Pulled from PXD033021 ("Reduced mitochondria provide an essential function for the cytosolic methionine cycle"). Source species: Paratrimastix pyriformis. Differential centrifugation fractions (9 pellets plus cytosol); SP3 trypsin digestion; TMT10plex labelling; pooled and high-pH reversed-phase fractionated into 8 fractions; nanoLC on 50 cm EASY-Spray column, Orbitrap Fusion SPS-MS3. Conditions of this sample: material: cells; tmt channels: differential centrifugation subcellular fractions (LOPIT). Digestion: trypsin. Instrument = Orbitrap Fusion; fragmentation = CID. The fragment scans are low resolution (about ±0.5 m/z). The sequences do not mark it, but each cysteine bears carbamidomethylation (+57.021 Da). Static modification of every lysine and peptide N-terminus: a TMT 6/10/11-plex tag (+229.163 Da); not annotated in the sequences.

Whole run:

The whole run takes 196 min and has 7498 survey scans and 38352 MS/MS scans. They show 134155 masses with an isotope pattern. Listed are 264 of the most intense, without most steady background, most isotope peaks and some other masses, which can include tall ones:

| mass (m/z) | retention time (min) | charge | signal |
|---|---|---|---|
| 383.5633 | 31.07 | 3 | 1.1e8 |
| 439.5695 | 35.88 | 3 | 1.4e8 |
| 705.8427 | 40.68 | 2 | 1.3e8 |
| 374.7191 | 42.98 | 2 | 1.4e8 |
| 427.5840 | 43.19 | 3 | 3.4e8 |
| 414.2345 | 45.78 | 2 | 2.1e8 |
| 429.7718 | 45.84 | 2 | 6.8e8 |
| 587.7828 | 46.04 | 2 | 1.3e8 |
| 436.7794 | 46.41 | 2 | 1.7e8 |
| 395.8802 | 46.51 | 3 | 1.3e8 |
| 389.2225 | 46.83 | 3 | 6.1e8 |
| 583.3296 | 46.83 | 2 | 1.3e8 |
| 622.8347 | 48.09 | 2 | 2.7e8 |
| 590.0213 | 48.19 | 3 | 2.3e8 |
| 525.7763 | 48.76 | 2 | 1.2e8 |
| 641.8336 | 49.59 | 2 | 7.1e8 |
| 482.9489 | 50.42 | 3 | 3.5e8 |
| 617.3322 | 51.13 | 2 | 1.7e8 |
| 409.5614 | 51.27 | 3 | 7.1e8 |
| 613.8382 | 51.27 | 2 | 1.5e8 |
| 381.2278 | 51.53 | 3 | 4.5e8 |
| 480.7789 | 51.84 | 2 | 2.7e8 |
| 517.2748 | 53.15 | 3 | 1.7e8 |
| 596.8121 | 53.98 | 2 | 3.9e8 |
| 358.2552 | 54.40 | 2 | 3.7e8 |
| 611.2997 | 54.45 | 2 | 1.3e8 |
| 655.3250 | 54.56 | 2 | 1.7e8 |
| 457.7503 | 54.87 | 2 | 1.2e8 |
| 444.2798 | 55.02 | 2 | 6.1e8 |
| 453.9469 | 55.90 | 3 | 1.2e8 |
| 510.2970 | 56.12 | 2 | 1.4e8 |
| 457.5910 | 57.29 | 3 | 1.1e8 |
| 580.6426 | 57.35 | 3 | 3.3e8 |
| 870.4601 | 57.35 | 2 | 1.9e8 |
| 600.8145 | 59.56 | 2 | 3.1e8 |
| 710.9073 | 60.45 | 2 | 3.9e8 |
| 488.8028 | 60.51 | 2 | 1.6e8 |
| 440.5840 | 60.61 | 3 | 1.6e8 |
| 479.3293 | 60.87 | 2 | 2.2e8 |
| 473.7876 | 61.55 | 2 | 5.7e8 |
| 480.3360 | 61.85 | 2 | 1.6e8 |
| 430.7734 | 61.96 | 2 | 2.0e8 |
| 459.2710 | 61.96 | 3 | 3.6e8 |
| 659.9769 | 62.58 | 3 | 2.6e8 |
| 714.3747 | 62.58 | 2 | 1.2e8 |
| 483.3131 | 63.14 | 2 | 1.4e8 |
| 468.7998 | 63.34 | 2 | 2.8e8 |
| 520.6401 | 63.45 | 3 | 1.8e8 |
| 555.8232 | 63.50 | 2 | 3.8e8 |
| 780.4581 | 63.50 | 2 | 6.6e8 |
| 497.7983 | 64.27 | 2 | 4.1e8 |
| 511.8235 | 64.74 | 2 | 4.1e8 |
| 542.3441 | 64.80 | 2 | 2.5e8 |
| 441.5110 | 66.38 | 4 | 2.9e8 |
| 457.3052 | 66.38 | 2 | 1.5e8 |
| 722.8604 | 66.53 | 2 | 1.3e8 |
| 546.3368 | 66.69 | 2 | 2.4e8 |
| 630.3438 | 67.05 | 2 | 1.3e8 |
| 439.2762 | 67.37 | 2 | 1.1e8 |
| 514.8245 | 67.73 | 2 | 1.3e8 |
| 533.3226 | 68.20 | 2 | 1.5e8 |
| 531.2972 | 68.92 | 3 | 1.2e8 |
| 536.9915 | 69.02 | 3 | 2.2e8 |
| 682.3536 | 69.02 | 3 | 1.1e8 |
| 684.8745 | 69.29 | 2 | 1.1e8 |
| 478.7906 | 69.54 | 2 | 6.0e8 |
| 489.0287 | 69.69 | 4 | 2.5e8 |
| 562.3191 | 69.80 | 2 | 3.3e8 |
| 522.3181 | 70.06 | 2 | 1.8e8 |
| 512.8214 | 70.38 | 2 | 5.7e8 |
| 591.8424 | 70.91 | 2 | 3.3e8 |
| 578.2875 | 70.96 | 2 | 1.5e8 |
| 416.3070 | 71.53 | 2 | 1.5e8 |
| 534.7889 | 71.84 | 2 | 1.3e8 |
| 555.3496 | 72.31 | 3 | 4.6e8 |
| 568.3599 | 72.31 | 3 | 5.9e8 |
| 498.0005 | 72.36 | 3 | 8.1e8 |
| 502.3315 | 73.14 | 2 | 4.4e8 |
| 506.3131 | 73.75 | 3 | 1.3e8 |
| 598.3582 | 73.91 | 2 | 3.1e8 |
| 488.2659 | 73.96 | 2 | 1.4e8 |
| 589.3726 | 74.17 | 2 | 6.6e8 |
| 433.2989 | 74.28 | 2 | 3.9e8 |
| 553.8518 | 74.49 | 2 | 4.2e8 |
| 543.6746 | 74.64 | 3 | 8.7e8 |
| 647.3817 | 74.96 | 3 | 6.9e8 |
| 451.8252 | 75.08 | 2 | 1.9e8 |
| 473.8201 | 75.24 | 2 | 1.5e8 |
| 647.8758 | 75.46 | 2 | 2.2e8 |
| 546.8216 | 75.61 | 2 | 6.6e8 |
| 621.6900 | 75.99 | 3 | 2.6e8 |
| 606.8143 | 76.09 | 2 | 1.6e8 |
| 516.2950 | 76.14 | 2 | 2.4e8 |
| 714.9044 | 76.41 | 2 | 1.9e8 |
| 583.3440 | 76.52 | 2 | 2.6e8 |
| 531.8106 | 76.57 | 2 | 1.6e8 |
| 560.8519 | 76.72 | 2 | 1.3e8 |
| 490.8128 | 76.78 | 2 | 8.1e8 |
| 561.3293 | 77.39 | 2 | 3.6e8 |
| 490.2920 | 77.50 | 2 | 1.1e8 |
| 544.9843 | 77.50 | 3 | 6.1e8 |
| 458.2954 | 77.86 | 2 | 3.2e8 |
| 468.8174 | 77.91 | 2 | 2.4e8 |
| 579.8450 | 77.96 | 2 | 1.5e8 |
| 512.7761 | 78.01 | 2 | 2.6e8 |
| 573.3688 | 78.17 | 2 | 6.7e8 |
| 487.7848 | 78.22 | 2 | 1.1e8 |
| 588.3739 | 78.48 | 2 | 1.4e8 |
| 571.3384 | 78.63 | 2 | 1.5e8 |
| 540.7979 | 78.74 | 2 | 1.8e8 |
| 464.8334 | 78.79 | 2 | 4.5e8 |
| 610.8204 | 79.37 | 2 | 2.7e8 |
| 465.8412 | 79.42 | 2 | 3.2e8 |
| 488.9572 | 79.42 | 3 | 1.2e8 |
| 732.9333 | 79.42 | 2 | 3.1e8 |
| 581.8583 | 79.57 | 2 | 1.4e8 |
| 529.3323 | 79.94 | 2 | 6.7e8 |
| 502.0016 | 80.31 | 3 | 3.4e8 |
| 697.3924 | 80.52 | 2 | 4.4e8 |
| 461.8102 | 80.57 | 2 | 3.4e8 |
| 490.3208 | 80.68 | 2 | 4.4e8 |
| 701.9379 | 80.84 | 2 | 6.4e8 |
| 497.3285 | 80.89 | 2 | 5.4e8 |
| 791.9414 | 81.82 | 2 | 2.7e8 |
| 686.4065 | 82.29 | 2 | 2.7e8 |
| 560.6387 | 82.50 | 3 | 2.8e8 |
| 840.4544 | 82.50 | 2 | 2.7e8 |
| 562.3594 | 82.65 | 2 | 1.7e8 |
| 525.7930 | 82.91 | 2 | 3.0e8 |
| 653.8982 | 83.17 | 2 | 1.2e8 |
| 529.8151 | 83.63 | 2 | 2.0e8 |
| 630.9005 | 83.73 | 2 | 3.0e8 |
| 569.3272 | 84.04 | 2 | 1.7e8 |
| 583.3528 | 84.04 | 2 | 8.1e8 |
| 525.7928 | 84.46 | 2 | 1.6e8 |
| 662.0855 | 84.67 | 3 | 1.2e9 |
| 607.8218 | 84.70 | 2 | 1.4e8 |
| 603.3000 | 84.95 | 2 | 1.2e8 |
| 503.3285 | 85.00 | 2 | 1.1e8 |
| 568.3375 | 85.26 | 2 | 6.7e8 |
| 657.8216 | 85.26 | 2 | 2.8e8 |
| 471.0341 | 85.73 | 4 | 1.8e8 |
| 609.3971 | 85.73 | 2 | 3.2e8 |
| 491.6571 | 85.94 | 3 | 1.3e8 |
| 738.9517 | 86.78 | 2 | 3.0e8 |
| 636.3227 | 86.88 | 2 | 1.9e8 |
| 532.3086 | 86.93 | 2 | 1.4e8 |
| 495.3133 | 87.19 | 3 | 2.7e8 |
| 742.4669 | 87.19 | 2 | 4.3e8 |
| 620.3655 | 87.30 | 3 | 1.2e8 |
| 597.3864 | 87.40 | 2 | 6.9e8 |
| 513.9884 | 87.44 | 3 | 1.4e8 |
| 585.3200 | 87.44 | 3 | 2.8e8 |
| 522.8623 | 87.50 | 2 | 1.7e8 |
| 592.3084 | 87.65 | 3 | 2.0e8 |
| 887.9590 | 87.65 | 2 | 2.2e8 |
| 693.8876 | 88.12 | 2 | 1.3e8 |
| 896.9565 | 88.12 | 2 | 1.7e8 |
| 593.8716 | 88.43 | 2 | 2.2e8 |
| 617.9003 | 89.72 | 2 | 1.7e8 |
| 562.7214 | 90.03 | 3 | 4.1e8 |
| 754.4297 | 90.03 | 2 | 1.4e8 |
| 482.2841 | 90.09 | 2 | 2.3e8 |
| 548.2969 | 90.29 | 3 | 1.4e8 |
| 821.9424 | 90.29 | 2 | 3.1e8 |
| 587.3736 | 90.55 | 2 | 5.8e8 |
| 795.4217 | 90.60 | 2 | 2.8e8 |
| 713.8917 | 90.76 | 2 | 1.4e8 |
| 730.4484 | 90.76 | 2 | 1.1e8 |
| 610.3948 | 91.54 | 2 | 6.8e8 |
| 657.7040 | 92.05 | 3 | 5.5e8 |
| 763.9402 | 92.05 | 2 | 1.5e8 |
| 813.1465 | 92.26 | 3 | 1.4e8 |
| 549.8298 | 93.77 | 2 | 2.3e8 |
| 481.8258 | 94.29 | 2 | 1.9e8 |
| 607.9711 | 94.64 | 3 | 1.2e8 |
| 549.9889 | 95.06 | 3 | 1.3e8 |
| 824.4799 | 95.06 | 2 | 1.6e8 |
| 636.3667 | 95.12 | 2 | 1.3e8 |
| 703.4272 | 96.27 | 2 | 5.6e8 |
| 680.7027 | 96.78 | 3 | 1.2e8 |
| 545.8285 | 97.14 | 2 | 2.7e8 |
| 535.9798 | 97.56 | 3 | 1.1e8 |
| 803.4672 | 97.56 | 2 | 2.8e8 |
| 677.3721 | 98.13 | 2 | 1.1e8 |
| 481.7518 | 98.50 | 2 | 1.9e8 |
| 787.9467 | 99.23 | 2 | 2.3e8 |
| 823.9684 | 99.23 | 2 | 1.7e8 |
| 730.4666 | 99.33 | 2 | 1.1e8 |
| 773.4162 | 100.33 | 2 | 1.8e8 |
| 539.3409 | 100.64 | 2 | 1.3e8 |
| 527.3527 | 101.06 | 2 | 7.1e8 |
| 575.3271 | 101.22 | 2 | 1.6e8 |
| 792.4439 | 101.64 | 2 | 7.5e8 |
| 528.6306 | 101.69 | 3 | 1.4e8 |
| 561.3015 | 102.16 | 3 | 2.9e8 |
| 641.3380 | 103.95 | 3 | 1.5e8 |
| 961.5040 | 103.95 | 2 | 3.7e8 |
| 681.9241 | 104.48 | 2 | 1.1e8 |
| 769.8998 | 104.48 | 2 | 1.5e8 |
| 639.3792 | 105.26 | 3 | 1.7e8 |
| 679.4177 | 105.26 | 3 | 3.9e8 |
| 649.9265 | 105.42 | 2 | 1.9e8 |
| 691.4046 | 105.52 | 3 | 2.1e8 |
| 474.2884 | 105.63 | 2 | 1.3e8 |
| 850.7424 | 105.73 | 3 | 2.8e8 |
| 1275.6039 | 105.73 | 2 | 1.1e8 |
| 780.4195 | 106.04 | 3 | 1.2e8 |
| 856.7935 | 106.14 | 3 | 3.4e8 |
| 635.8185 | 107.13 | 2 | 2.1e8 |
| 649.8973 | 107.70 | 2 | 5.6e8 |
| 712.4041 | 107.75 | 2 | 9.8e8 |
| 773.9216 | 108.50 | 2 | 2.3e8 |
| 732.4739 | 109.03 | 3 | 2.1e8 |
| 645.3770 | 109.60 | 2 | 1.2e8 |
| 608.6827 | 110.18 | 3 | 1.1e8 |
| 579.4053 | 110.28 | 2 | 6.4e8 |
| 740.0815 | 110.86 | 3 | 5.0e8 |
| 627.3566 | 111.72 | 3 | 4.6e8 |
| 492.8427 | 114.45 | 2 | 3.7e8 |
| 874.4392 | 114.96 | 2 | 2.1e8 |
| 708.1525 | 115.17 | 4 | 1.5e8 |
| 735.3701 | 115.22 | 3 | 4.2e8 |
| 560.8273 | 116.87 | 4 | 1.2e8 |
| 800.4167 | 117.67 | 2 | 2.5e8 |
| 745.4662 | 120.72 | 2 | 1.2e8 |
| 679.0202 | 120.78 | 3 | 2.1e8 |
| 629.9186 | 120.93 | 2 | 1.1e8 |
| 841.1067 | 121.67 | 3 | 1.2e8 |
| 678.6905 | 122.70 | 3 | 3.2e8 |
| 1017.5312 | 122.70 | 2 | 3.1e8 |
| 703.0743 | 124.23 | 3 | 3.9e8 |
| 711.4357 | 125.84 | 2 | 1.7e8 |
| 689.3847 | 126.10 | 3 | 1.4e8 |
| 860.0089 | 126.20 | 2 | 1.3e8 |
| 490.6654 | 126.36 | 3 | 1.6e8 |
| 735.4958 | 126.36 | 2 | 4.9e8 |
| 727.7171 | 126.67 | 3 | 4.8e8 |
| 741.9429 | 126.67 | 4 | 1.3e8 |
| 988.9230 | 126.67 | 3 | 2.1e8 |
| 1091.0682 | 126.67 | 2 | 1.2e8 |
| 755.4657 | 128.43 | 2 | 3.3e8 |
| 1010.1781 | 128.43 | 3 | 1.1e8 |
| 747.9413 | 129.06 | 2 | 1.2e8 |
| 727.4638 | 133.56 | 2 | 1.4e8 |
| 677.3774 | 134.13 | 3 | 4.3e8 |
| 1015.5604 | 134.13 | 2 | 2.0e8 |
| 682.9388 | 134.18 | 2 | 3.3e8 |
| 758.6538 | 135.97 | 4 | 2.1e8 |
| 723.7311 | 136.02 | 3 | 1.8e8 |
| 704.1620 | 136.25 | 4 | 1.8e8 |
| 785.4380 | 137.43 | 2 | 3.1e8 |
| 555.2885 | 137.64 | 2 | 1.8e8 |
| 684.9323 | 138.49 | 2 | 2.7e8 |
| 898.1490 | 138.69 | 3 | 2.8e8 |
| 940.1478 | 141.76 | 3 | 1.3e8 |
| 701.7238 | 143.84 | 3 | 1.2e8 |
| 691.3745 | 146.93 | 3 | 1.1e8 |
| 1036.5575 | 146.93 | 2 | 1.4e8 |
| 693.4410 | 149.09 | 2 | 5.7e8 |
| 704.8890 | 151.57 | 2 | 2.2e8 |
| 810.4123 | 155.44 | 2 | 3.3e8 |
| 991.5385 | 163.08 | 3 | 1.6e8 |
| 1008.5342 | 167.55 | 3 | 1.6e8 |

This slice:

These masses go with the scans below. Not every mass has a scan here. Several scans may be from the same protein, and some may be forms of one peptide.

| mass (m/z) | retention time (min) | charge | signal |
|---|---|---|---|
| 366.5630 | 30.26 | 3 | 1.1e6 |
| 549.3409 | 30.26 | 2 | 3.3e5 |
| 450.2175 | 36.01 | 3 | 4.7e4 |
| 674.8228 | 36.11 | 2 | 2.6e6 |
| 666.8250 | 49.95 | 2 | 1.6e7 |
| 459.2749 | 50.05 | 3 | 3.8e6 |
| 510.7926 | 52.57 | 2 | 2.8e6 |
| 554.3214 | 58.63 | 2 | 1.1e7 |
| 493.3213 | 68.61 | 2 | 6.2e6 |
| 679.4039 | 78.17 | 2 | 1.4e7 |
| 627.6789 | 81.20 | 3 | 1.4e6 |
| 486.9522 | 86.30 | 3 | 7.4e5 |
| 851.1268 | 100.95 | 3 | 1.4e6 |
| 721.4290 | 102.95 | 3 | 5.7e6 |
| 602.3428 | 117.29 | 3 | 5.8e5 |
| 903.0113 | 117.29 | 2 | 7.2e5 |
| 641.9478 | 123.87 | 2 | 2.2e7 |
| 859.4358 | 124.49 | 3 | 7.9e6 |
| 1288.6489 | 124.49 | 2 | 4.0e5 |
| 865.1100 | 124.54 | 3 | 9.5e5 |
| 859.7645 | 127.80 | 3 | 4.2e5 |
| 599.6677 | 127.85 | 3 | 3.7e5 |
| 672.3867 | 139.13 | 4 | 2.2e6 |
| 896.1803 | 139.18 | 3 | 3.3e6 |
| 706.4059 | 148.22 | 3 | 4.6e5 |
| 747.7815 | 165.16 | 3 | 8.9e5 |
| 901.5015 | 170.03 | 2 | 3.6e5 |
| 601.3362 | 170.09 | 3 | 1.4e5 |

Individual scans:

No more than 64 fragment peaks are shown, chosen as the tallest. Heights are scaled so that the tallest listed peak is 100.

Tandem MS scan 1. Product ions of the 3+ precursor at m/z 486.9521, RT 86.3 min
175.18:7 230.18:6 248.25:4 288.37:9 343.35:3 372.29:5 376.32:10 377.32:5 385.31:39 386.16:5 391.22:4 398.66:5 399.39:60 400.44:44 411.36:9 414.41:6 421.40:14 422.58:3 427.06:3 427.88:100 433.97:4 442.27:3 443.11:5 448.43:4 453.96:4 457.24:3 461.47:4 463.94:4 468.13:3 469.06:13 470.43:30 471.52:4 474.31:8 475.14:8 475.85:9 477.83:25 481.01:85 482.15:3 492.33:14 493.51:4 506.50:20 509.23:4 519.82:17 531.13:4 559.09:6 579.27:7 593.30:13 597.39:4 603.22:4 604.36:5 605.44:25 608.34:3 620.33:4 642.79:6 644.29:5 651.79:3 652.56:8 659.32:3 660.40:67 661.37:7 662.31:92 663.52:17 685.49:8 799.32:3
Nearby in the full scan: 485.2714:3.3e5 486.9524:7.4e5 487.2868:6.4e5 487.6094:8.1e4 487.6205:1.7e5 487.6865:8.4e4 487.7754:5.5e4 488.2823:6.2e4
Matched peaks:
m/z 175.18: y1
m/z 421.40: y3
m/z 492.33: y4
m/z 605.44: y5
m/z 662.31: y6
m/z 343.35: b1
m/z 506.50: b2
m/z 660.40: b4
m/z 399.39: b5²⁺
m/z 427.88: b6²⁺
m/z 519.82: b8²⁺
m/z 593.30: b9²⁺
m/z 474.31: y4-H2O
m/z 481.01: parent-H2O³⁺
m/z 422.58: y3 iso1
m/z 493.51: y4 iso1
m/z 661.37: b4 iso1
Assignment: IYPGHGIAFVR (99%)
From: Ribosome biogenesis protein RLP24 (PAPYR_8883, A0ABQ8UCE0)

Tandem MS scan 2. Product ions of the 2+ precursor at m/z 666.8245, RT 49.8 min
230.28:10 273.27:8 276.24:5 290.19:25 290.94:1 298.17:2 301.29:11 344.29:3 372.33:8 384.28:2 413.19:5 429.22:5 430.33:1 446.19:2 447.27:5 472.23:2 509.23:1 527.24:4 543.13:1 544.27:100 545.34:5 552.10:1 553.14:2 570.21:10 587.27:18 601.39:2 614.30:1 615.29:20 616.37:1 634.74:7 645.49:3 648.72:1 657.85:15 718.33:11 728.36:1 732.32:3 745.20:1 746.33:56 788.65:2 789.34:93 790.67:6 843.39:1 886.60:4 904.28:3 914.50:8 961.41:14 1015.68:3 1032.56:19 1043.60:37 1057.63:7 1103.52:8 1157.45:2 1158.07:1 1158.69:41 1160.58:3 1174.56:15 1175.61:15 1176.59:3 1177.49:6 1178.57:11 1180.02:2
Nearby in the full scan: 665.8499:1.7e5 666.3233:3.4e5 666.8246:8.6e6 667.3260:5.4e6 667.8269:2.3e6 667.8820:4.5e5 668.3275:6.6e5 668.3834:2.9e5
Matched peaks:
m/z 290.19: y2
m/z 587.27: y5
m/z 718.33: y6
m/z 789.34: y7
m/z 904.28: y8
m/z 961.41: y9
m/z 1032.56: y10
m/z 301.29: b1
m/z 372.33: b2
m/z 429.22: b3
m/z 544.27: b4
m/z 615.29: b5
m/z 746.33: b6
m/z 914.50: b8
m/z 1043.60: b9
m/z 1158.69: b10
m/z 570.21: y5-NH3
m/z 527.24: b4-NH3
m/z 728.36: b6-H2O
m/z 273.27: a1
m/z 344.29: a2
m/z 657.85: parent-H2O²⁺
m/z 430.33: b3 iso1
m/z 545.34: b4 iso1
m/z 616.37: b5 iso1
Assignment: AAGDAMPAEDR (99%)
From: Uncharacterized protein (PAPYR_6916, A0ABQ8ULB2)

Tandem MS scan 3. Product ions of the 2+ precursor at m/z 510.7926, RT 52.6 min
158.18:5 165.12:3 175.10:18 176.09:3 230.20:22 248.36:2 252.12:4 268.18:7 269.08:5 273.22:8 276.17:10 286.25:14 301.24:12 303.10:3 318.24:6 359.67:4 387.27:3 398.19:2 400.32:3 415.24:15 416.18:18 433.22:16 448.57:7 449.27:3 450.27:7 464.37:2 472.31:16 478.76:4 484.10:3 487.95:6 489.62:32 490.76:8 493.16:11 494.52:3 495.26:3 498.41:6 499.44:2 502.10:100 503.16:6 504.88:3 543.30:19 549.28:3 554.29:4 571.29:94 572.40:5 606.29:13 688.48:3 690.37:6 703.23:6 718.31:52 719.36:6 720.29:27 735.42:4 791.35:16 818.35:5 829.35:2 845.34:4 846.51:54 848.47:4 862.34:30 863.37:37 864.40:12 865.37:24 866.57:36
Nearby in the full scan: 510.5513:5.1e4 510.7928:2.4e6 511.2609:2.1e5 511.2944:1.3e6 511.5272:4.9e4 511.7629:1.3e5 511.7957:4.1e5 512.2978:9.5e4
Matched peaks:
m/z 175.10: y1
m/z 303.10: y2
m/z 450.27: y3
m/z 549.28: y4
m/z 606.29: y5
m/z 720.29: y6
m/z 301.24: b1
m/z 415.24: b2
m/z 472.31: b3
m/z 571.29: b4
m/z 718.31: b5
m/z 846.51: b6
m/z 433.22: y3-NH3
m/z 398.19: b2-NH3
m/z 554.29: b4-NH3
m/z 829.35: b6-NH3
m/z 273.22: a1
m/z 387.27: a2
m/z 543.30: a4
m/z 502.10: parent-H2O²⁺
m/z 572.40: b4 iso1
m/z 719.36: b5 iso1
Assignment: ANGVFQR (99%)
From: Protein YIPF (PAPYR_4100, A0ABQ8ULK7)

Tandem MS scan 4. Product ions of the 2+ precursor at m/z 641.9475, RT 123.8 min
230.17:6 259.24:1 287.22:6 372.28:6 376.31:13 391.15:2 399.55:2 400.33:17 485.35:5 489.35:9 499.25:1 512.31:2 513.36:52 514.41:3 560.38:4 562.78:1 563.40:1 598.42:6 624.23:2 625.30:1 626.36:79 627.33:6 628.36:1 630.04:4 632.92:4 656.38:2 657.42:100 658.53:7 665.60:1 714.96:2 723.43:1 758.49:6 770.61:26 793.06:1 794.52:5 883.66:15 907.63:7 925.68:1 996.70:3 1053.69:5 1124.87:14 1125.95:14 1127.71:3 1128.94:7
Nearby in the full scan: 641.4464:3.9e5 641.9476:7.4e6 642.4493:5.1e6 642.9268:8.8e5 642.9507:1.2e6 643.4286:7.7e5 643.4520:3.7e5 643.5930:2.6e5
Matched peaks:
m/z 376.31: y1
m/z 489.35: y2
m/z 560.38: y3
m/z 657.42: y4
m/z 770.61: y5
m/z 883.66: y6
m/z 996.70: y7
m/z 287.22: b1
m/z 400.33: b2
m/z 513.36: b3
m/z 626.36: b4
m/z 794.52: b6
m/z 907.63: b7
m/z 259.24: a1
m/z 372.28: a2
m/z 485.35: a3
m/z 598.42: a4
m/z 632.92: parent-H2O²⁺
m/z 514.41: b3 iso1
m/z 627.33: b4 iso1
m/z 658.53: y4 iso1
Assignment: GLLLPALK (99%)
From: Uncharacterized protein (PAPYR_6916, A0ABQ8ULB2)

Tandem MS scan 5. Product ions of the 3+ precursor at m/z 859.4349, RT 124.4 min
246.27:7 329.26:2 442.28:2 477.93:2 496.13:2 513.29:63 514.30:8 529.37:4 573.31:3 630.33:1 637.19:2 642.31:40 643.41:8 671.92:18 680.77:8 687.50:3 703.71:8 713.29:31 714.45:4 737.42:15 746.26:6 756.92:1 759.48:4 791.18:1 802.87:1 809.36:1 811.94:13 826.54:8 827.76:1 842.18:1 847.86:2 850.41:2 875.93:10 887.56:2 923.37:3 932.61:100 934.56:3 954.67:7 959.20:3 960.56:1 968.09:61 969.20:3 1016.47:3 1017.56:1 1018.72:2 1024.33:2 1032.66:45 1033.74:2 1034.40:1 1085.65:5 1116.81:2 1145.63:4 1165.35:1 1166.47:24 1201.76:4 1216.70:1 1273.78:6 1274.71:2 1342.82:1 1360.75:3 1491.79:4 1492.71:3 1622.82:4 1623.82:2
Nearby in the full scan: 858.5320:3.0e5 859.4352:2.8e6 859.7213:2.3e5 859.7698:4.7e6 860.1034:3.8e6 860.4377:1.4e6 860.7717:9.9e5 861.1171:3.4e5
Matched peaks:
m/z 246.27: y2
m/z 513.29: y5
m/z 642.31: y6
m/z 713.29: y7
m/z 826.54: y8
m/z 954.67: y9
m/z 1085.65: y10
m/z 1216.70: y11
m/z 529.37: b3
m/z 759.48: b5
m/z 887.56: b6
m/z 1016.47: b7
m/z 1145.63: b8
m/z 1273.78: b9
m/z 1360.75: b10
m/z 680.77: b10²⁺
m/z 1491.79: b11
m/z 1622.82: b12
m/z 811.94: b12²⁺
m/z 875.93: b13²⁺
m/z 932.61: b14²⁺
m/z 968.09: b15²⁺
m/z 1032.66: b16²⁺
m/z 1116.81: b18²⁺
m/z 1166.47: b19²⁺
m/z 1201.76: b20²⁺
m/z 671.92: b10-H2O²⁺
m/z 737.42: b11-H2O²⁺
m/z 959.20: b15-H2O²⁺
m/z 514.30: y5 iso1
m/z 643.41: y6 iso1
m/z 714.45: y7 iso1
m/z 1017.56: b7 iso1
m/z 1274.71: b9 iso1
m/z 1492.71: b11 iso1
m/z 1623.82: b12 iso1
Assignment: VTVTEQEEQSMMQIAEPAVAR (99%)
From: Ribosome biogenesis protein RLP24 (PAPYR_8883, A0ABQ8UCE0)

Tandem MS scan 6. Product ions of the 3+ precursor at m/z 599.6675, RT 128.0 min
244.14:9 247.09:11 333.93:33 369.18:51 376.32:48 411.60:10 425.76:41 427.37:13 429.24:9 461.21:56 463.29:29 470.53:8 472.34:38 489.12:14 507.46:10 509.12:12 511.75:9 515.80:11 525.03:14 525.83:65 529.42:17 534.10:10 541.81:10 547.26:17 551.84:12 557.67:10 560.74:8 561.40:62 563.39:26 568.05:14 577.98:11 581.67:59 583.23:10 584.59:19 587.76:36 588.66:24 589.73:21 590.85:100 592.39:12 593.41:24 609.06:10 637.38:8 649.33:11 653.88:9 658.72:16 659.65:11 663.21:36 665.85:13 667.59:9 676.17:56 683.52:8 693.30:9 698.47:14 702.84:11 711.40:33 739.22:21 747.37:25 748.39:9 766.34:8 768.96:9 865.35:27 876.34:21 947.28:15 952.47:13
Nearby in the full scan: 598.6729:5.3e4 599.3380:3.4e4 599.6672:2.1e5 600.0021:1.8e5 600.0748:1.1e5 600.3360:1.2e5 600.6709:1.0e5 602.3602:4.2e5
Matched peaks:
m/z 472.34: y4
m/z 676.17: y6
m/z 747.37: y7
m/z 876.34: y8
m/z 529.42: b3
m/z 333.93: b4²⁺
m/z 369.18: b5²⁺
m/z 425.76: b6²⁺
m/z 461.21: b7²⁺
m/z 525.83: b8²⁺
m/z 561.40: b9²⁺
m/z 663.21: b11²⁺
m/z 748.39: y7 iso1
Assignment: DLAHALAEAGFPSLR (99%)
From: Uncharacterized protein (PAPYR_3698, A0ABQ8UQI1)

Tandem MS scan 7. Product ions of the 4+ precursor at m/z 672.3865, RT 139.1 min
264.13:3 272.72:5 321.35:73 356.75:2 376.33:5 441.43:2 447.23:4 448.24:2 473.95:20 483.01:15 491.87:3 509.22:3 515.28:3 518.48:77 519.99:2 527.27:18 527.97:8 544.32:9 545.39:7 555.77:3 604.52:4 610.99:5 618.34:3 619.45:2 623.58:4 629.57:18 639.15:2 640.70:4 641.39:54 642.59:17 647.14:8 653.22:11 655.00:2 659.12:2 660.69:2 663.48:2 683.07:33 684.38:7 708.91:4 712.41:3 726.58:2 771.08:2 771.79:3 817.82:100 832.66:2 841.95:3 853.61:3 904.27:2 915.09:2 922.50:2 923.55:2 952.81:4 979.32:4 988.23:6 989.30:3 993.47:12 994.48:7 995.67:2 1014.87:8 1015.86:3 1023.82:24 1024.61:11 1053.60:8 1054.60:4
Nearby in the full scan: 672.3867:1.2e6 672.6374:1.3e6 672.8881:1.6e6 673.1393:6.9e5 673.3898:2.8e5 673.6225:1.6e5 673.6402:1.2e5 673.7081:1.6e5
Matched peaks:
m/z 376.33: y1
m/z 447.23: y2
m/z 544.32: y3
m/z 641.39: y4
m/z 321.35: y4²⁺
m/z 712.41: y5
m/z 817.82: y14²⁺
m/z 515.28: b3
m/z 1053.60: b9
m/z 683.07: b12²⁺
m/z 726.58: b13²⁺
m/z 1023.82: b19²⁺
m/z 993.47: y18-H2O²⁺
m/z 1014.87: b19-H2O²⁺
m/z 527.27: y3-NH3 or b9²⁺
m/z 653.22: y11-H2O²⁺ or y11-NH3²⁺
m/z 1054.60: b9 iso1
Assignment: ITAPAPTTAPTLSFTFGAAPPAK (90%)
From: Ribosome biogenesis protein RLP24 (PAPYR_8883, A0ABQ8UCE0)

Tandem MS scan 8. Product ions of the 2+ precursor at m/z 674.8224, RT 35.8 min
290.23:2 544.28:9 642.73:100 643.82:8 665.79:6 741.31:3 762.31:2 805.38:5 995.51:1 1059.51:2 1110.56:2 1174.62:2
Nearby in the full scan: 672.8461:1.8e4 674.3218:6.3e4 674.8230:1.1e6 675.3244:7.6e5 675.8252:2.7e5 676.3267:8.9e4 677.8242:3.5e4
Relative to scan 2, this peptide measures about 16.00 Da heavier. The peaks in common include scan 2's b4 and y2. Moved by the same mass: that scan's b6 to 762.31, b9 to 1059.51, b10 to 1174.62, y7 to 805.38.
Matched peaks:
m/z 290.23: y2
m/z 805.38: y7
m/z 544.28: b4
m/z 762.31: b6
m/z 1059.51: b9
m/z 1174.62: b10
m/z 665.79: parent-H2O²⁺
Assignment: AAGDAM[Oxidation]PAEDR (90%)
From: Uncharacterized protein (PAPYR_6916, A0ABQ8ULB2)

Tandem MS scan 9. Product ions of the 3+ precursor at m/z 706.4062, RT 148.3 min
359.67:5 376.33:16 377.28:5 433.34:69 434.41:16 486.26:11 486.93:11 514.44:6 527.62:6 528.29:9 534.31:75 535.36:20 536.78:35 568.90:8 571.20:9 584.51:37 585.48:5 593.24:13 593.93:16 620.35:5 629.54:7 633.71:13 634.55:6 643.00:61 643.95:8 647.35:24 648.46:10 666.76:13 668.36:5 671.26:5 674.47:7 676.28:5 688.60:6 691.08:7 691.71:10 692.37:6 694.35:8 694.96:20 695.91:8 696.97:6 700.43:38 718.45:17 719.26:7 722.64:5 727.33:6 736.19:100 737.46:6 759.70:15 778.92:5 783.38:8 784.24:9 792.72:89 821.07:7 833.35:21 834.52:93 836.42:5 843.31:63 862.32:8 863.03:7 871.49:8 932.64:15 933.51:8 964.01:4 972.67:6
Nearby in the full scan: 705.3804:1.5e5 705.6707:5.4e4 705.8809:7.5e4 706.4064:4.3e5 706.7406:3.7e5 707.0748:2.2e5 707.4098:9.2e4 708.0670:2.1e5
Matched peaks:
m/z 376.33: y1
m/z 433.34: y2
m/z 534.31: y3
m/z 647.35: y4
m/z 718.45: y5
m/z 932.64: y7
m/z 834.52: b5
m/z 486.26: b6²⁺
m/z 536.78: b7²⁺
m/z 593.24: b8²⁺
m/z 643.00: b9²⁺
m/z 736.19: b11²⁺
m/z 792.72: b12²⁺
m/z 843.31: b13²⁺
m/z 871.49: b14²⁺
m/z 584.51: b8-H2O²⁺
m/z 377.28: y1 iso1
m/z 434.41: y2 iso1
m/z 535.36: y3 iso1
m/z 648.46: y4 iso1
m/z 719.26: y5 iso1
m/z 933.51: y7 iso1
Assignment: AEQLYHTLVDALTGK (99%)
From: Uncharacterized protein (PAPYR_8649, A0ABQ8UA66)

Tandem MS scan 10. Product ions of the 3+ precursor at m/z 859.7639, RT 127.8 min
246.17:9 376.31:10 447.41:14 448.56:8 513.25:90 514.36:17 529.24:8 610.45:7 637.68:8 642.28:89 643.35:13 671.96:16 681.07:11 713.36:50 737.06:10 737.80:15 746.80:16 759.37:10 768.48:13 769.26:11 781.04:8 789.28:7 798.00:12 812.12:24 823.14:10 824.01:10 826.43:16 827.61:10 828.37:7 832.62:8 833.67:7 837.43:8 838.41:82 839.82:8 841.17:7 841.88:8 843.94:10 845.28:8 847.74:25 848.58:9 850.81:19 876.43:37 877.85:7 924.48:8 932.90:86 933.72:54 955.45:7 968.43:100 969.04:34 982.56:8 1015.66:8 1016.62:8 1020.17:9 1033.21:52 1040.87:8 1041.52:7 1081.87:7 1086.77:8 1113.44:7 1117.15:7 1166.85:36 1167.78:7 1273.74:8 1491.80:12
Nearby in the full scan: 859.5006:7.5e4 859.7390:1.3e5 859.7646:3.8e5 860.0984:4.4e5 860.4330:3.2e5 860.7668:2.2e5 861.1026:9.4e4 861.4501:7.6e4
Against scan 5, the neutral mass is about 0.99 Da heavier. The peaks in common include that scan's b15²⁺, b18²⁺, b19²⁺, y2, y5, y6, y7 and y8.
Matched peaks:
m/z 246.17: y2
m/z 513.25: y5
m/z 642.28: y6
m/z 713.36: y7
m/z 826.43: y8
m/z 955.45: y9
m/z 529.24: b3
m/z 759.37: b5
m/z 1273.74: b9
m/z 681.07: b10²⁺
m/z 1491.80: b11
m/z 746.80: b11²⁺
m/z 812.12: b12²⁺
m/z 876.43: b13²⁺
m/z 932.90: b14²⁺
m/z 968.43: b15²⁺
m/z 1033.21: b16²⁺
m/z 1117.15: b18²⁺
m/z 1166.85: b19²⁺
m/z 671.96: b10-H2O²⁺
m/z 737.80: b11-H2O²⁺ or b11-NH3²⁺
m/z 514.36: y5 iso1
m/z 643.35: y6 iso1
m/z 827.61: y8 iso1
Assignment: VTVTEQEEQSMMQ[Deamidated]IAEPAVAR (90%); alternatively VTVTEQEEQ[Deamidated]SMMQIAEPAVAR (5%)
From: Ribosome biogenesis protein RLP24 (PAPYR_8883, A0ABQ8UCE0)

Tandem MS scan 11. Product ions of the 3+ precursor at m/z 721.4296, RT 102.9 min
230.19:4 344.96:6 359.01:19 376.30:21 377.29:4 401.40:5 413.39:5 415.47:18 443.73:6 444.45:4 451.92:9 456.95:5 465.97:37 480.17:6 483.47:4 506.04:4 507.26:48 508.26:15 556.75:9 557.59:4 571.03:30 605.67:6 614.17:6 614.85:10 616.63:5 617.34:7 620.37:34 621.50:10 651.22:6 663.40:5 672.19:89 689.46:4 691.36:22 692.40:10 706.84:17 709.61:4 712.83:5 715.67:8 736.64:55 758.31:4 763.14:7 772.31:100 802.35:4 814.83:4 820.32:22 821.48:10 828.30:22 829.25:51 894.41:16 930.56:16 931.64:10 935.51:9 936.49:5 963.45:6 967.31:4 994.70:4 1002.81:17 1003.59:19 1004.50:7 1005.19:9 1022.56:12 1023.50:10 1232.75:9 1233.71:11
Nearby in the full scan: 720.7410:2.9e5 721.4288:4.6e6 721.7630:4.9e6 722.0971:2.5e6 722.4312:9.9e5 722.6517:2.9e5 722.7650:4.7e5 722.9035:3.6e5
Matched peaks:
m/z 376.30: y1
m/z 507.26: y2
m/z 620.37: y3
m/z 691.36: y4
m/z 820.32: y5
m/z 935.51: y6
m/z 1022.56: y7
m/z 1232.75: y9
m/z 829.25: b3
m/z 415.47: b3²⁺
m/z 930.56: b4
m/z 465.97: b4²⁺
m/z 571.03: b6²⁺
m/z 614.85: b7²⁺
m/z 672.19: b8²⁺
m/z 736.64: b9²⁺
m/z 772.31: b10²⁺
m/z 828.30: b11²⁺
m/z 894.41: b12²⁺
m/z 802.35: y5-H2O
m/z 359.01: b2²⁺ or y1-NH3
m/z 377.29: y1 iso1
m/z 508.26: y2 iso1
m/z 621.50: y3 iso1
m/z 692.40: y4 iso1
m/z 821.48: y5 iso1
m/z 931.64: b4 iso1
m/z 936.49: y6 iso1
m/z 1023.50: y7 iso1
Assignment: KELTPLSDEALMK (99%)
From: Uncharacterized protein (PAPYR_6916, A0ABQ8ULB2)

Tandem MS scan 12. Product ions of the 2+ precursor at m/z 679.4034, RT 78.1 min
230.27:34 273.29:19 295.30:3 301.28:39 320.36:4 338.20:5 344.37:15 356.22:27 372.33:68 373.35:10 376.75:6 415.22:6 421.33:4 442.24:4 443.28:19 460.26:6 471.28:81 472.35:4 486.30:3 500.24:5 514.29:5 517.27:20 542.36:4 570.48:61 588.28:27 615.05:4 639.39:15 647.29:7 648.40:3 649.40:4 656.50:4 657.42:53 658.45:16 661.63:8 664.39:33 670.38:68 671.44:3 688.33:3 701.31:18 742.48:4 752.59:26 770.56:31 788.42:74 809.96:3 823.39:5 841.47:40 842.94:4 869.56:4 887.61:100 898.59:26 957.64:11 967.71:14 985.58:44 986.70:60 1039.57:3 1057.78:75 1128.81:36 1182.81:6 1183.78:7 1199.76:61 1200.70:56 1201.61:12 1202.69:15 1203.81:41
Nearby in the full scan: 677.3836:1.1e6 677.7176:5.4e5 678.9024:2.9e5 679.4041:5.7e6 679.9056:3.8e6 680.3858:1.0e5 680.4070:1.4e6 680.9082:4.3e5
Matched peaks:
m/z 460.26: y4
m/z 517.27: y5
m/z 588.28: y6
m/z 701.31: y7
m/z 788.42: y8
m/z 887.61: y9
m/z 986.70: y10
m/z 1057.78: y11
m/z 301.28: b1
m/z 372.33: b2
m/z 471.28: b3
m/z 570.48: b4
m/z 657.42: b5
m/z 770.56: b6
m/z 841.47: b7
m/z 898.59: b8
m/z 985.58: b9
m/z 1183.78: b11
m/z 356.22: y3-NH3
m/z 442.24: y4-H2O
m/z 500.24: y5-NH3
m/z 869.56: y9-H2O
m/z 1039.57: y11-H2O
m/z 639.39: b5-H2O
m/z 752.59: b6-H2O
m/z 967.71: b9-H2O
m/z 273.29: a1
m/z 344.37: a2
m/z 542.36: a4
m/z 742.48: a6
m/z 957.64: a9
m/z 443.28: a3 or y4-NH3
m/z 670.38: parent-H2O²⁺
m/z 472.35: b3 iso1
m/z 658.45: b5 iso1
Assignment: AAVVSLAGSPTR (99%)
From: Right handed beta helix domain-containing protein (PAPYR_4269, A0ABQ8UK05)

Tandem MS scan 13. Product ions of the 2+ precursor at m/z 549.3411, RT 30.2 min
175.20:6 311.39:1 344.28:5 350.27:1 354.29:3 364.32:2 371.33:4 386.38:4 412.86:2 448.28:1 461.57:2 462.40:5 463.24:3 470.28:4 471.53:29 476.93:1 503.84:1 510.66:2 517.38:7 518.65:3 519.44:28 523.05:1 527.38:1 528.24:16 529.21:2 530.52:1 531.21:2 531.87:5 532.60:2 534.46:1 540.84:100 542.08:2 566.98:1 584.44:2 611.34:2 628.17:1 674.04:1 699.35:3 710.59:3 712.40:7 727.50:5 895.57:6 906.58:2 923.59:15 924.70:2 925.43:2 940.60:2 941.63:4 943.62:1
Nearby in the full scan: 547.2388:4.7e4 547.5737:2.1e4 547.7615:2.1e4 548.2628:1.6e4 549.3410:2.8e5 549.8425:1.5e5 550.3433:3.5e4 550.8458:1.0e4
Matched peaks:
m/z 175.20: y1
m/z 371.33: y3
m/z 470.28: y4
m/z 712.40: y6
m/z 386.38: b1
m/z 727.50: b4
m/z 923.59: b6
m/z 354.29: y3-NH3
m/z 710.59: b4-NH3
m/z 895.57: a6
m/z 924.70: b6 iso1
Assignment: RQNVPVR (98%)
From: Ribosome biogenesis protein RLP24 (PAPYR_8883, A0ABQ8UCE0)

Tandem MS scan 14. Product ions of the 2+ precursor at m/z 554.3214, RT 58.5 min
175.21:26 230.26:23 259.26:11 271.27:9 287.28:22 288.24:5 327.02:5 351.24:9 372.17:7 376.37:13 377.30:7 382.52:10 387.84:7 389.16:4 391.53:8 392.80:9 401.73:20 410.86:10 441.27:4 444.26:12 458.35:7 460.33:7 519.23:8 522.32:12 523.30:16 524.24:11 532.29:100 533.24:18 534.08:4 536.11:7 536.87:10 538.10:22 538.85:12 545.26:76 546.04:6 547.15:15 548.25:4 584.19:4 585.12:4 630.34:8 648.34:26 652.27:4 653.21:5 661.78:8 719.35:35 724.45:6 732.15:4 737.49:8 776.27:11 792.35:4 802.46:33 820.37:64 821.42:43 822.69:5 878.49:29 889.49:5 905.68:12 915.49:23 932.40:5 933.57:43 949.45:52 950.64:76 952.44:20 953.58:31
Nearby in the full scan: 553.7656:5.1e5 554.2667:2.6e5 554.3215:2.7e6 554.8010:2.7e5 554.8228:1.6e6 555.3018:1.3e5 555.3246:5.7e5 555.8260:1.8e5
Matched peaks:
m/z 175.21: y1
m/z 389.16: y3
m/z 460.33: y4
m/z 724.45: y6
m/z 821.42: y7
m/z 287.28: b1
m/z 547.15: b3
m/z 648.34: b4
m/z 719.35: b5
m/z 820.37: b6
m/z 933.57: b7
m/z 372.17: y3-NH3
m/z 630.34: b4-H2O
m/z 802.46: b6-H2O
m/z 915.49: b7-H2O
m/z 259.26: a1
m/z 519.23: a3
m/z 792.35: a6
m/z 545.26: parent-H2O²⁺
m/z 548.25: b3 iso1
Assignment: GPYTATIR (99%)
From: Right handed beta helix domain-containing protein (PAPYR_4269, A0ABQ8UK05)

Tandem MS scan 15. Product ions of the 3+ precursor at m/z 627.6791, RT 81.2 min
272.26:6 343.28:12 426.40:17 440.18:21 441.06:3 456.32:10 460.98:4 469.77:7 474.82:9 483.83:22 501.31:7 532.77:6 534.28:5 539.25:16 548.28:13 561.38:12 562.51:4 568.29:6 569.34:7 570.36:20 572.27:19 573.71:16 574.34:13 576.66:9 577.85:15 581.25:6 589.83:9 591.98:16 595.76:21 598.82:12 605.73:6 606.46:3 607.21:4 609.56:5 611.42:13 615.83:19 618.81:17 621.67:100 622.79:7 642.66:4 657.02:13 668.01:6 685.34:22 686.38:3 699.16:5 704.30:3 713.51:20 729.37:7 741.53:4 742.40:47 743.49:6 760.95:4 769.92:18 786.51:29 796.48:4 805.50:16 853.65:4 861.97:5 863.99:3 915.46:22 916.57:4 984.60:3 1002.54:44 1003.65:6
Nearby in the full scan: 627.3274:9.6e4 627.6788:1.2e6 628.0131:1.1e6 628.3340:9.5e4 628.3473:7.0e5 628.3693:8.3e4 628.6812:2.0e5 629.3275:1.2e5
Matched peaks:
m/z 272.26: y2
m/z 343.28: y3
m/z 456.32: y4
m/z 569.34: y5
m/z 729.37: y6
m/z 786.51: y7
m/z 915.46: y8
m/z 1002.54: y9
m/z 570.36: y10²⁺
m/z 598.82: y11²⁺
m/z 501.31: b3
m/z 572.27: b4
m/z 685.34: b5
m/z 742.40: b6
m/z 440.18: b7²⁺
m/z 483.83: b8²⁺
m/z 548.28: b9²⁺
m/z 576.66: b10²⁺
m/z 657.02: b11²⁺
m/z 713.51: b12²⁺
m/z 769.92: b13²⁺
m/z 805.50: b14²⁺
m/z 561.38: y10-H2O²⁺
m/z 474.82: b8-H2O²⁺
m/z 539.25: b9-H2O²⁺
m/z 621.67: parent-H2O³⁺
m/z 686.38: b5 iso1
m/z 743.49: b6 iso1
m/z 916.57: y8 iso1
m/z 1003.65: y9 iso1
Assignment: TVAAIGHSEGCLLAPR (99%)
From: Uncharacterized protein (PAPYR_3698, A0ABQ8UQI1)

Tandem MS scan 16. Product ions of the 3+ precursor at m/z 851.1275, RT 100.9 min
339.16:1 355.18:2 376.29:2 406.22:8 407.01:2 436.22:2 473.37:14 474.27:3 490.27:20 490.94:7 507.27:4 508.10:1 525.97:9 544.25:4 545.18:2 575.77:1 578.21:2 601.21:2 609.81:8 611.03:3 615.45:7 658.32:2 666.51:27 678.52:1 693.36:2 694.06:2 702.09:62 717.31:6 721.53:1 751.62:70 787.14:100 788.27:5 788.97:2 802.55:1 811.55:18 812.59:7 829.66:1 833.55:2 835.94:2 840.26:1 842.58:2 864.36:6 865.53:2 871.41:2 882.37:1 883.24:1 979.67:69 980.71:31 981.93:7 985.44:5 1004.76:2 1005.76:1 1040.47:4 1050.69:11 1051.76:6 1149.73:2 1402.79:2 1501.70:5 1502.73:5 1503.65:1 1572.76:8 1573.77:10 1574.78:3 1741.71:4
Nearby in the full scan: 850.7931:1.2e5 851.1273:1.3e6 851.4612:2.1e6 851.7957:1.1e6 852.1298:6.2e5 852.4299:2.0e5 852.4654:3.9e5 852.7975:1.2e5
Matched peaks:
m/z 376.29: y1
m/z 473.37: y2
m/z 615.45: y4
m/z 811.55: y6
m/z 406.22: y6²⁺
m/z 979.67: y8
m/z 490.27: y8²⁺
m/z 1050.69: y9
m/z 525.97: y9²⁺
m/z 1149.73: y10
m/z 864.36: b6
m/z 609.81: b9²⁺
m/z 666.51: b10²⁺
m/z 702.09: b11²⁺
m/z 1501.70: b12
m/z 751.62: b12²⁺
m/z 1572.76: b13
m/z 787.14: b13²⁺
m/z 717.31: b5-H2O
m/z 474.27: y2 iso1
m/z 812.59: y6 iso1
m/z 865.53: b6 iso1
m/z 980.71: y8 iso1
m/z 1051.76: y9 iso1
m/z 1502.73: b12 iso1
Assignment: SEDSSEPQEIAVAPAPVAAPK (99%)
From: Uncharacterized protein (PAPYR_6916, A0ABQ8ULB2)

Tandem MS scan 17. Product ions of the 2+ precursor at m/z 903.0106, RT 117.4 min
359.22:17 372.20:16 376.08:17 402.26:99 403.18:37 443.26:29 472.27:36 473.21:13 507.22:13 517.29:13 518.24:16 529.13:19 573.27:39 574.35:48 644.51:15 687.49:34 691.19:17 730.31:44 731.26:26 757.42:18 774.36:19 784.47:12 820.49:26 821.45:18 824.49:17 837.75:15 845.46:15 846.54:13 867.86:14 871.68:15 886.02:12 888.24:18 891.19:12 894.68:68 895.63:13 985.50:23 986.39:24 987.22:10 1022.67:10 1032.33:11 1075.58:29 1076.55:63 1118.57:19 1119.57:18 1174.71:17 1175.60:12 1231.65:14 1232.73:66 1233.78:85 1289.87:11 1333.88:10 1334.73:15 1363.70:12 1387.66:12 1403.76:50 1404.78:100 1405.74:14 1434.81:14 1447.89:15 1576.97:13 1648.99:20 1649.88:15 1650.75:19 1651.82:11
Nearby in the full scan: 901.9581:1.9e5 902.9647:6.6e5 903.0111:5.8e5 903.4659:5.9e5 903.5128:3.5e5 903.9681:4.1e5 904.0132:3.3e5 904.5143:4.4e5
Against scan 11, the neutral mass is about 357.26 Da lighter. Shared peaks include that scan's y2, y5 and y9. Shifted by that mass: scan 11's b3 to 472.27 (b2 here), b4 to 573.27 (b3 here).
Matched peaks:
m/z 507.22: y2
m/z 820.49: y5
m/z 1232.73: y9
m/z 359.22: b1
m/z 472.27: b2
m/z 573.27: b3
m/z 985.50: b7
m/z 1118.57: y8-NH3
m/z 473.21: b2 iso1
m/z 821.45: y5 iso1
Assignment: ELTPLSDEALMK (99%)
From: Uncharacterized protein (PAPYR_6916, A0ABQ8ULB2)

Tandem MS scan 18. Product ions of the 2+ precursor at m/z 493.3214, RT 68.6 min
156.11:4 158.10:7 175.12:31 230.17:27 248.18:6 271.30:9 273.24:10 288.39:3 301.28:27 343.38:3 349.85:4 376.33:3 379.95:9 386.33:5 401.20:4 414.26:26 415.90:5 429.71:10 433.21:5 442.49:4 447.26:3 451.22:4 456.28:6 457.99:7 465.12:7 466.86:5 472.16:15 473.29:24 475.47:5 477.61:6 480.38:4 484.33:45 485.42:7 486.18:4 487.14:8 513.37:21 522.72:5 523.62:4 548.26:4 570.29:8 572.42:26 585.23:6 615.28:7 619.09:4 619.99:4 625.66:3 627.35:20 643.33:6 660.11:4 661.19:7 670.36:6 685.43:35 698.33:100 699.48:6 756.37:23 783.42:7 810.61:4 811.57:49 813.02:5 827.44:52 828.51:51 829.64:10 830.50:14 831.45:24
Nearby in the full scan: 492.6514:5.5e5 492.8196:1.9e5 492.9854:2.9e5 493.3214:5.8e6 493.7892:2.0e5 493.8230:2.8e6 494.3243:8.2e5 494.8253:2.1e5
Matched peaks:
m/z 175.12: y1
m/z 473.29: y5
m/z 572.42: y6
m/z 685.43: y7
m/z 301.28: b1
m/z 414.26: b2
m/z 513.37: b3
m/z 570.29: b4
m/z 627.35: b5
m/z 698.33: b6
m/z 811.57: b7
m/z 158.10: y1-NH3
m/z 456.28: y5-NH3
m/z 273.24: a1
m/z 386.33: a2
m/z 484.33: parent-H2O²⁺
m/z 699.48: b6 iso1
Assignment: ALVGGAIR (99%)
From: Right handed beta helix domain-containing protein (PAPYR_4269, A0ABQ8UK05)

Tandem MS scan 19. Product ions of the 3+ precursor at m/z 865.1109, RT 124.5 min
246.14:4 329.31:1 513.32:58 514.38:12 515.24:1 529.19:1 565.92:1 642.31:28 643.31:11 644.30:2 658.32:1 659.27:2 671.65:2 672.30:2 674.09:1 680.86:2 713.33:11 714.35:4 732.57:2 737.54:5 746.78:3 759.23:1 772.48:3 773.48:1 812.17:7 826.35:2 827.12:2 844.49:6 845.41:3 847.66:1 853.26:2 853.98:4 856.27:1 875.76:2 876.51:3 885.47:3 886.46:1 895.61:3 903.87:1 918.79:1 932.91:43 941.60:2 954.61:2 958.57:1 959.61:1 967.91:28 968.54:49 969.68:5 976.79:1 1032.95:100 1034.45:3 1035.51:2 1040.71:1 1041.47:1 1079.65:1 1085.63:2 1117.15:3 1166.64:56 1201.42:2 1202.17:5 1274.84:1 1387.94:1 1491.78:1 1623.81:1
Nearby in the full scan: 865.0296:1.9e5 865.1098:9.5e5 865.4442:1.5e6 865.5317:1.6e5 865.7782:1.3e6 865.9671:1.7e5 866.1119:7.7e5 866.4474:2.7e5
Matched peaks:
m/z 246.14: y2
m/z 513.32: y5
m/z 642.31: y6
m/z 713.33: y7
m/z 826.35: y8
m/z 1085.63: y10
m/z 853.26: y15²⁺
m/z 1032.95: y18²⁺
m/z 844.49: y15-H2O²⁺
m/z 967.91: b15-NH3²⁺
m/z 514.38: y5 iso1
m/z 643.31: y6 iso1
m/z 714.35: y7 iso1
Assignment: VTVTEQEEQSM[Oxidation]MQIAEPAVAR isolated at M+1 (45%); alternatively VTVTEQEEQSMM[Oxidation]QIAEPAVAR isolated at M+1 (40%); alternatively anything else (15%)
From: Ribosome biogenesis protein RLP24 (PAPYR_8883, A0ABQ8UCE0)

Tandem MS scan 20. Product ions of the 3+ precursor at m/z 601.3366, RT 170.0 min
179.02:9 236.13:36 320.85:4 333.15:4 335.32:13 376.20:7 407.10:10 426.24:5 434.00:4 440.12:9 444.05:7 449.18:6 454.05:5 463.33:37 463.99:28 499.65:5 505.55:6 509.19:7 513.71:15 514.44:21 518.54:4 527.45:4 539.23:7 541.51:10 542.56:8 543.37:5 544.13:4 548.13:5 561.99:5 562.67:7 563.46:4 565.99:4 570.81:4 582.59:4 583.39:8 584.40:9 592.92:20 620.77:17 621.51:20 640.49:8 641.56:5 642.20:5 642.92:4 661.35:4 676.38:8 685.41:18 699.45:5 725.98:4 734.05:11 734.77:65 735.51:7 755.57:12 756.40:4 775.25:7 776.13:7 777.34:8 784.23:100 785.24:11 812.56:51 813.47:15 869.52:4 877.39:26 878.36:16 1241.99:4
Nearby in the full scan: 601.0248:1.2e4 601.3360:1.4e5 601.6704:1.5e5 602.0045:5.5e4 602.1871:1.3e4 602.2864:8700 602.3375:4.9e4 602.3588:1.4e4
Matched peaks:
m/z 179.02: y1
m/z 236.13: y2
m/z 335.32: y3
m/z 661.35: y6
m/z 877.39: y8
m/z 527.45: b3
m/z 640.49: b4
m/z 755.57: b5
m/z 407.10: b6²⁺
m/z 463.33: b7²⁺
m/z 513.71: b8²⁺
m/z 620.77: b10²⁺
m/z 734.77: b12²⁺
m/z 784.23: b13²⁺
m/z 812.56: b6 or b14²⁺
m/z 756.40: b5 iso1
m/z 878.36: y8 iso1
Assignment: ALLLDGITDVQVVGC (99%)
From: Right handed beta helix domain-containing protein (PAPYR_4269, A0ABQ8UK05)

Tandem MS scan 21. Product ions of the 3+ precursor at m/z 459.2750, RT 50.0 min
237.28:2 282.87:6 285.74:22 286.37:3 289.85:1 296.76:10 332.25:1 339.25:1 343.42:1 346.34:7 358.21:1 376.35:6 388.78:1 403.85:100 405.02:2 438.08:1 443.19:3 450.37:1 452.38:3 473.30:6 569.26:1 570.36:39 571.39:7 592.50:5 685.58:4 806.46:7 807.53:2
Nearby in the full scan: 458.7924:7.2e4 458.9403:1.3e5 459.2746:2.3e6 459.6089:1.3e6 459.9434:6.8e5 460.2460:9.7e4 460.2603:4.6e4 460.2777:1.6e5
Matched peaks:
m/z 376.35: y1
m/z 473.30: y2
m/z 570.36: y3
m/z 285.74: y3²⁺
m/z 685.58: y4
m/z 592.50: b3
m/z 296.76: b3²⁺
m/z 346.34: b4²⁺
m/z 806.46: b5
m/z 403.85: b5²⁺
m/z 443.19: b6-H2O²⁺
m/z 571.39: y3 iso1
m/z 807.53: b5 iso1
Assignment: QPHVDPPK (99%)
From: Uncharacterized protein (PAPYR_6916, A0ABQ8ULB2)

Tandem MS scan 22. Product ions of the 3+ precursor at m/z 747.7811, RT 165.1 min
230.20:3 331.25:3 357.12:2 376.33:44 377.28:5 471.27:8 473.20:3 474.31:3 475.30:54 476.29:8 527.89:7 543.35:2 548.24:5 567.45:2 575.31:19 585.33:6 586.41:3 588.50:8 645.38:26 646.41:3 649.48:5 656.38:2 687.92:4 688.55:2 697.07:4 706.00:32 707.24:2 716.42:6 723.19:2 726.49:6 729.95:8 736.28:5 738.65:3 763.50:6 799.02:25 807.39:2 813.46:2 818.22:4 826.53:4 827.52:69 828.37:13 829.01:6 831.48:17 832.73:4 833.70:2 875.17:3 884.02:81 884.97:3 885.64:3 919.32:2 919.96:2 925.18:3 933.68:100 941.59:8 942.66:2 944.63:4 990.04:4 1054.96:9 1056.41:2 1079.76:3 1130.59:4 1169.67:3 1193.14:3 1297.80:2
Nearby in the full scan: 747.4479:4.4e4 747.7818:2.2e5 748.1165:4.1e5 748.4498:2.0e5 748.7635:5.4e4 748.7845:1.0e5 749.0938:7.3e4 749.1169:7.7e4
Matched peaks:
m/z 376.33: y1
m/z 475.30: y2
m/z 588.50: y3
m/z 645.38: y4
m/z 716.42: y5
m/z 831.48: y6
m/z 944.63: y7
m/z 331.25: b1
m/z 575.31: b3
m/z 941.59: b7
m/z 1169.67: b9
m/z 1297.80: b10
m/z 649.48: b10²⁺
m/z 706.00: b11²⁺
m/z 763.50: b12²⁺
m/z 799.02: b13²⁺
m/z 827.52: b14²⁺
m/z 884.02: b15²⁺
m/z 933.68: b16²⁺
m/z 813.46: y6-H2O
m/z 377.28: y1 iso1
m/z 476.29: y2 iso1
m/z 646.41: y4 iso1
m/z 942.66: b7 iso1
Assignment: TPFPGVLLDQLDAGLVK (99%)
From: Uncharacterized protein (PAPYR_3698, A0ABQ8UQI1)

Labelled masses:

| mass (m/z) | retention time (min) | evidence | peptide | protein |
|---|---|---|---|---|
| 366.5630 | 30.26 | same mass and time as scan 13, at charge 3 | RQNVPVR | Ribosome biogenesis protein RLP24 (A0ABQ8UCE0) |
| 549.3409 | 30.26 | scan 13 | RQNVPVR | Ribosome biogenesis protein RLP24 (A0ABQ8UCE0) |
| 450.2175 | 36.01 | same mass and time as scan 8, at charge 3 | AAGDAM[Oxidation]PAEDR | Uncharacterized protein (A0ABQ8ULB2) |
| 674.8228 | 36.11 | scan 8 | AAGDAM[Oxidation]PAEDR | Uncharacterized protein (A0ABQ8ULB2) |
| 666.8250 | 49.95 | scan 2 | AAGDAMPAEDR | Uncharacterized protein (A0ABQ8ULB2) |
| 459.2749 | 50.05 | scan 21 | QPHVDPPK | Uncharacterized protein (A0ABQ8ULB2) |
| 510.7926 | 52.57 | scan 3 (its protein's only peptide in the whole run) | ANGVFQR | Protein YIPF (A0ABQ8ULK7) (rests on one peptide) |
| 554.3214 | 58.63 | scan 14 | GPYTATIR | Right handed beta helix domain-containing protein (A0ABQ8UK05) |
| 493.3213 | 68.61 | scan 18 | ALVGGAIR | Right handed beta helix domain-containing protein (A0ABQ8UK05) |
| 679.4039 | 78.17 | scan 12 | AAVVSLAGSPTR | Right handed beta helix domain-containing protein (A0ABQ8UK05) |
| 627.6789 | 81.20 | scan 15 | TVAAIGHSEGCLLAPR | Uncharacterized protein (A0ABQ8UQI1) |
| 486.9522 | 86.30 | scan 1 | IYPGHGIAFVR | Ribosome biogenesis protein RLP24 (A0ABQ8UCE0) |
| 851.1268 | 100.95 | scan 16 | SEDSSEPQEIAVAPAPVAAPK | Uncharacterized protein (A0ABQ8ULB2) |
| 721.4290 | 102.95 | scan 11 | KELTPLSDEALMK | Uncharacterized protein (A0ABQ8ULB2) |
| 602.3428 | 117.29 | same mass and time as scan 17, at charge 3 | ELTPLSDEALMK | Uncharacterized protein (A0ABQ8ULB2) |
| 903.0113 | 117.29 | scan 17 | ELTPLSDEALMK | Uncharacterized protein (A0ABQ8ULB2) |
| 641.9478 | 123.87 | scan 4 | GLLLPALK | Uncharacterized protein (A0ABQ8ULB2) |
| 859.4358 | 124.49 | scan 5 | VTVTEQEEQSMMQIAEPAVAR | Ribosome biogenesis protein RLP24 (A0ABQ8UCE0) |
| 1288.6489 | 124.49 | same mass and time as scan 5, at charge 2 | VTVTEQEEQSMMQIAEPAVAR | Ribosome biogenesis protein RLP24 (A0ABQ8UCE0) |
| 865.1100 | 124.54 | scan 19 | VTVTEQEEQSM[Oxidation]MQIAEPAVAR isolated at M+1 (site uncertain) | Ribosome biogenesis protein RLP24 (A0ABQ8UCE0) |
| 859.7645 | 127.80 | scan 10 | VTVTEQEEQSMMQ[Deamidated]IAEPAVAR (site uncertain) | Ribosome biogenesis protein RLP24 (A0ABQ8UCE0) |
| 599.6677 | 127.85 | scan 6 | DLAHALAEAGFPSLR | Uncharacterized protein (A0ABQ8UQI1) |
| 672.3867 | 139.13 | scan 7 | ITAPAPTTAPTLSFTFGAAPPAK | Ribosome biogenesis protein RLP24 (A0ABQ8UCE0) |
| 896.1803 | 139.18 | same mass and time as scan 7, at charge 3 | ITAPAPTTAPTLSFTFGAAPPAK | Ribosome biogenesis protein RLP24 (A0ABQ8UCE0) |
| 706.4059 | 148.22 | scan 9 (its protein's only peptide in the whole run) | AEQLYHTLVDALTGK | Uncharacterized protein (A0ABQ8UA66) (rests on one peptide) |
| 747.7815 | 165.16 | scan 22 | TPFPGVLLDQLDAGLVK | Uncharacterized protein (A0ABQ8UQI1) |
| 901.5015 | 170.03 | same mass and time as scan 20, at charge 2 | ALLLDGITDVQVVGC | Right handed beta helix domain-containing protein (A0ABQ8UK05) |
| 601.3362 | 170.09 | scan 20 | ALLLDGITDVQVVGC | Right handed beta helix domain-containing protein (A0ABQ8UK05) |

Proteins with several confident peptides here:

- Scans 1, 5, 7, 10, 13 and 19: 4 peptides of Ribosome biogenesis protein RLP24 (PAPYR_8883, A0ABQ8UCE0). These scans cover residues 13-23, 74-80, 133-153 and 171-193 of its 193 residues.
- Scans 2, 4, 8, 11, 16, 17 and 21: 6 peptides of Uncharacterized protein (PAPYR_6916, A0ABQ8ULB2). These scans cover residues 7-19, 33-43, 144-151, 172-192 and 300-307 of its 384 residues.
- Scans 6, 15 and 22: 3 peptides of Uncharacterized protein (PAPYR_3698, A0ABQ8UQI1). These scans cover residues 90-104, 158-173 and 192-208 of its 430 residues.
- Scans 12, 14, 18 and 20: 4 peptides of Right handed beta helix domain-containing protein (PAPYR_4269, A0ABQ8UK05). These scans cover residues 123-137, 207-218, 514-521 and 649-656 of its 722 residues.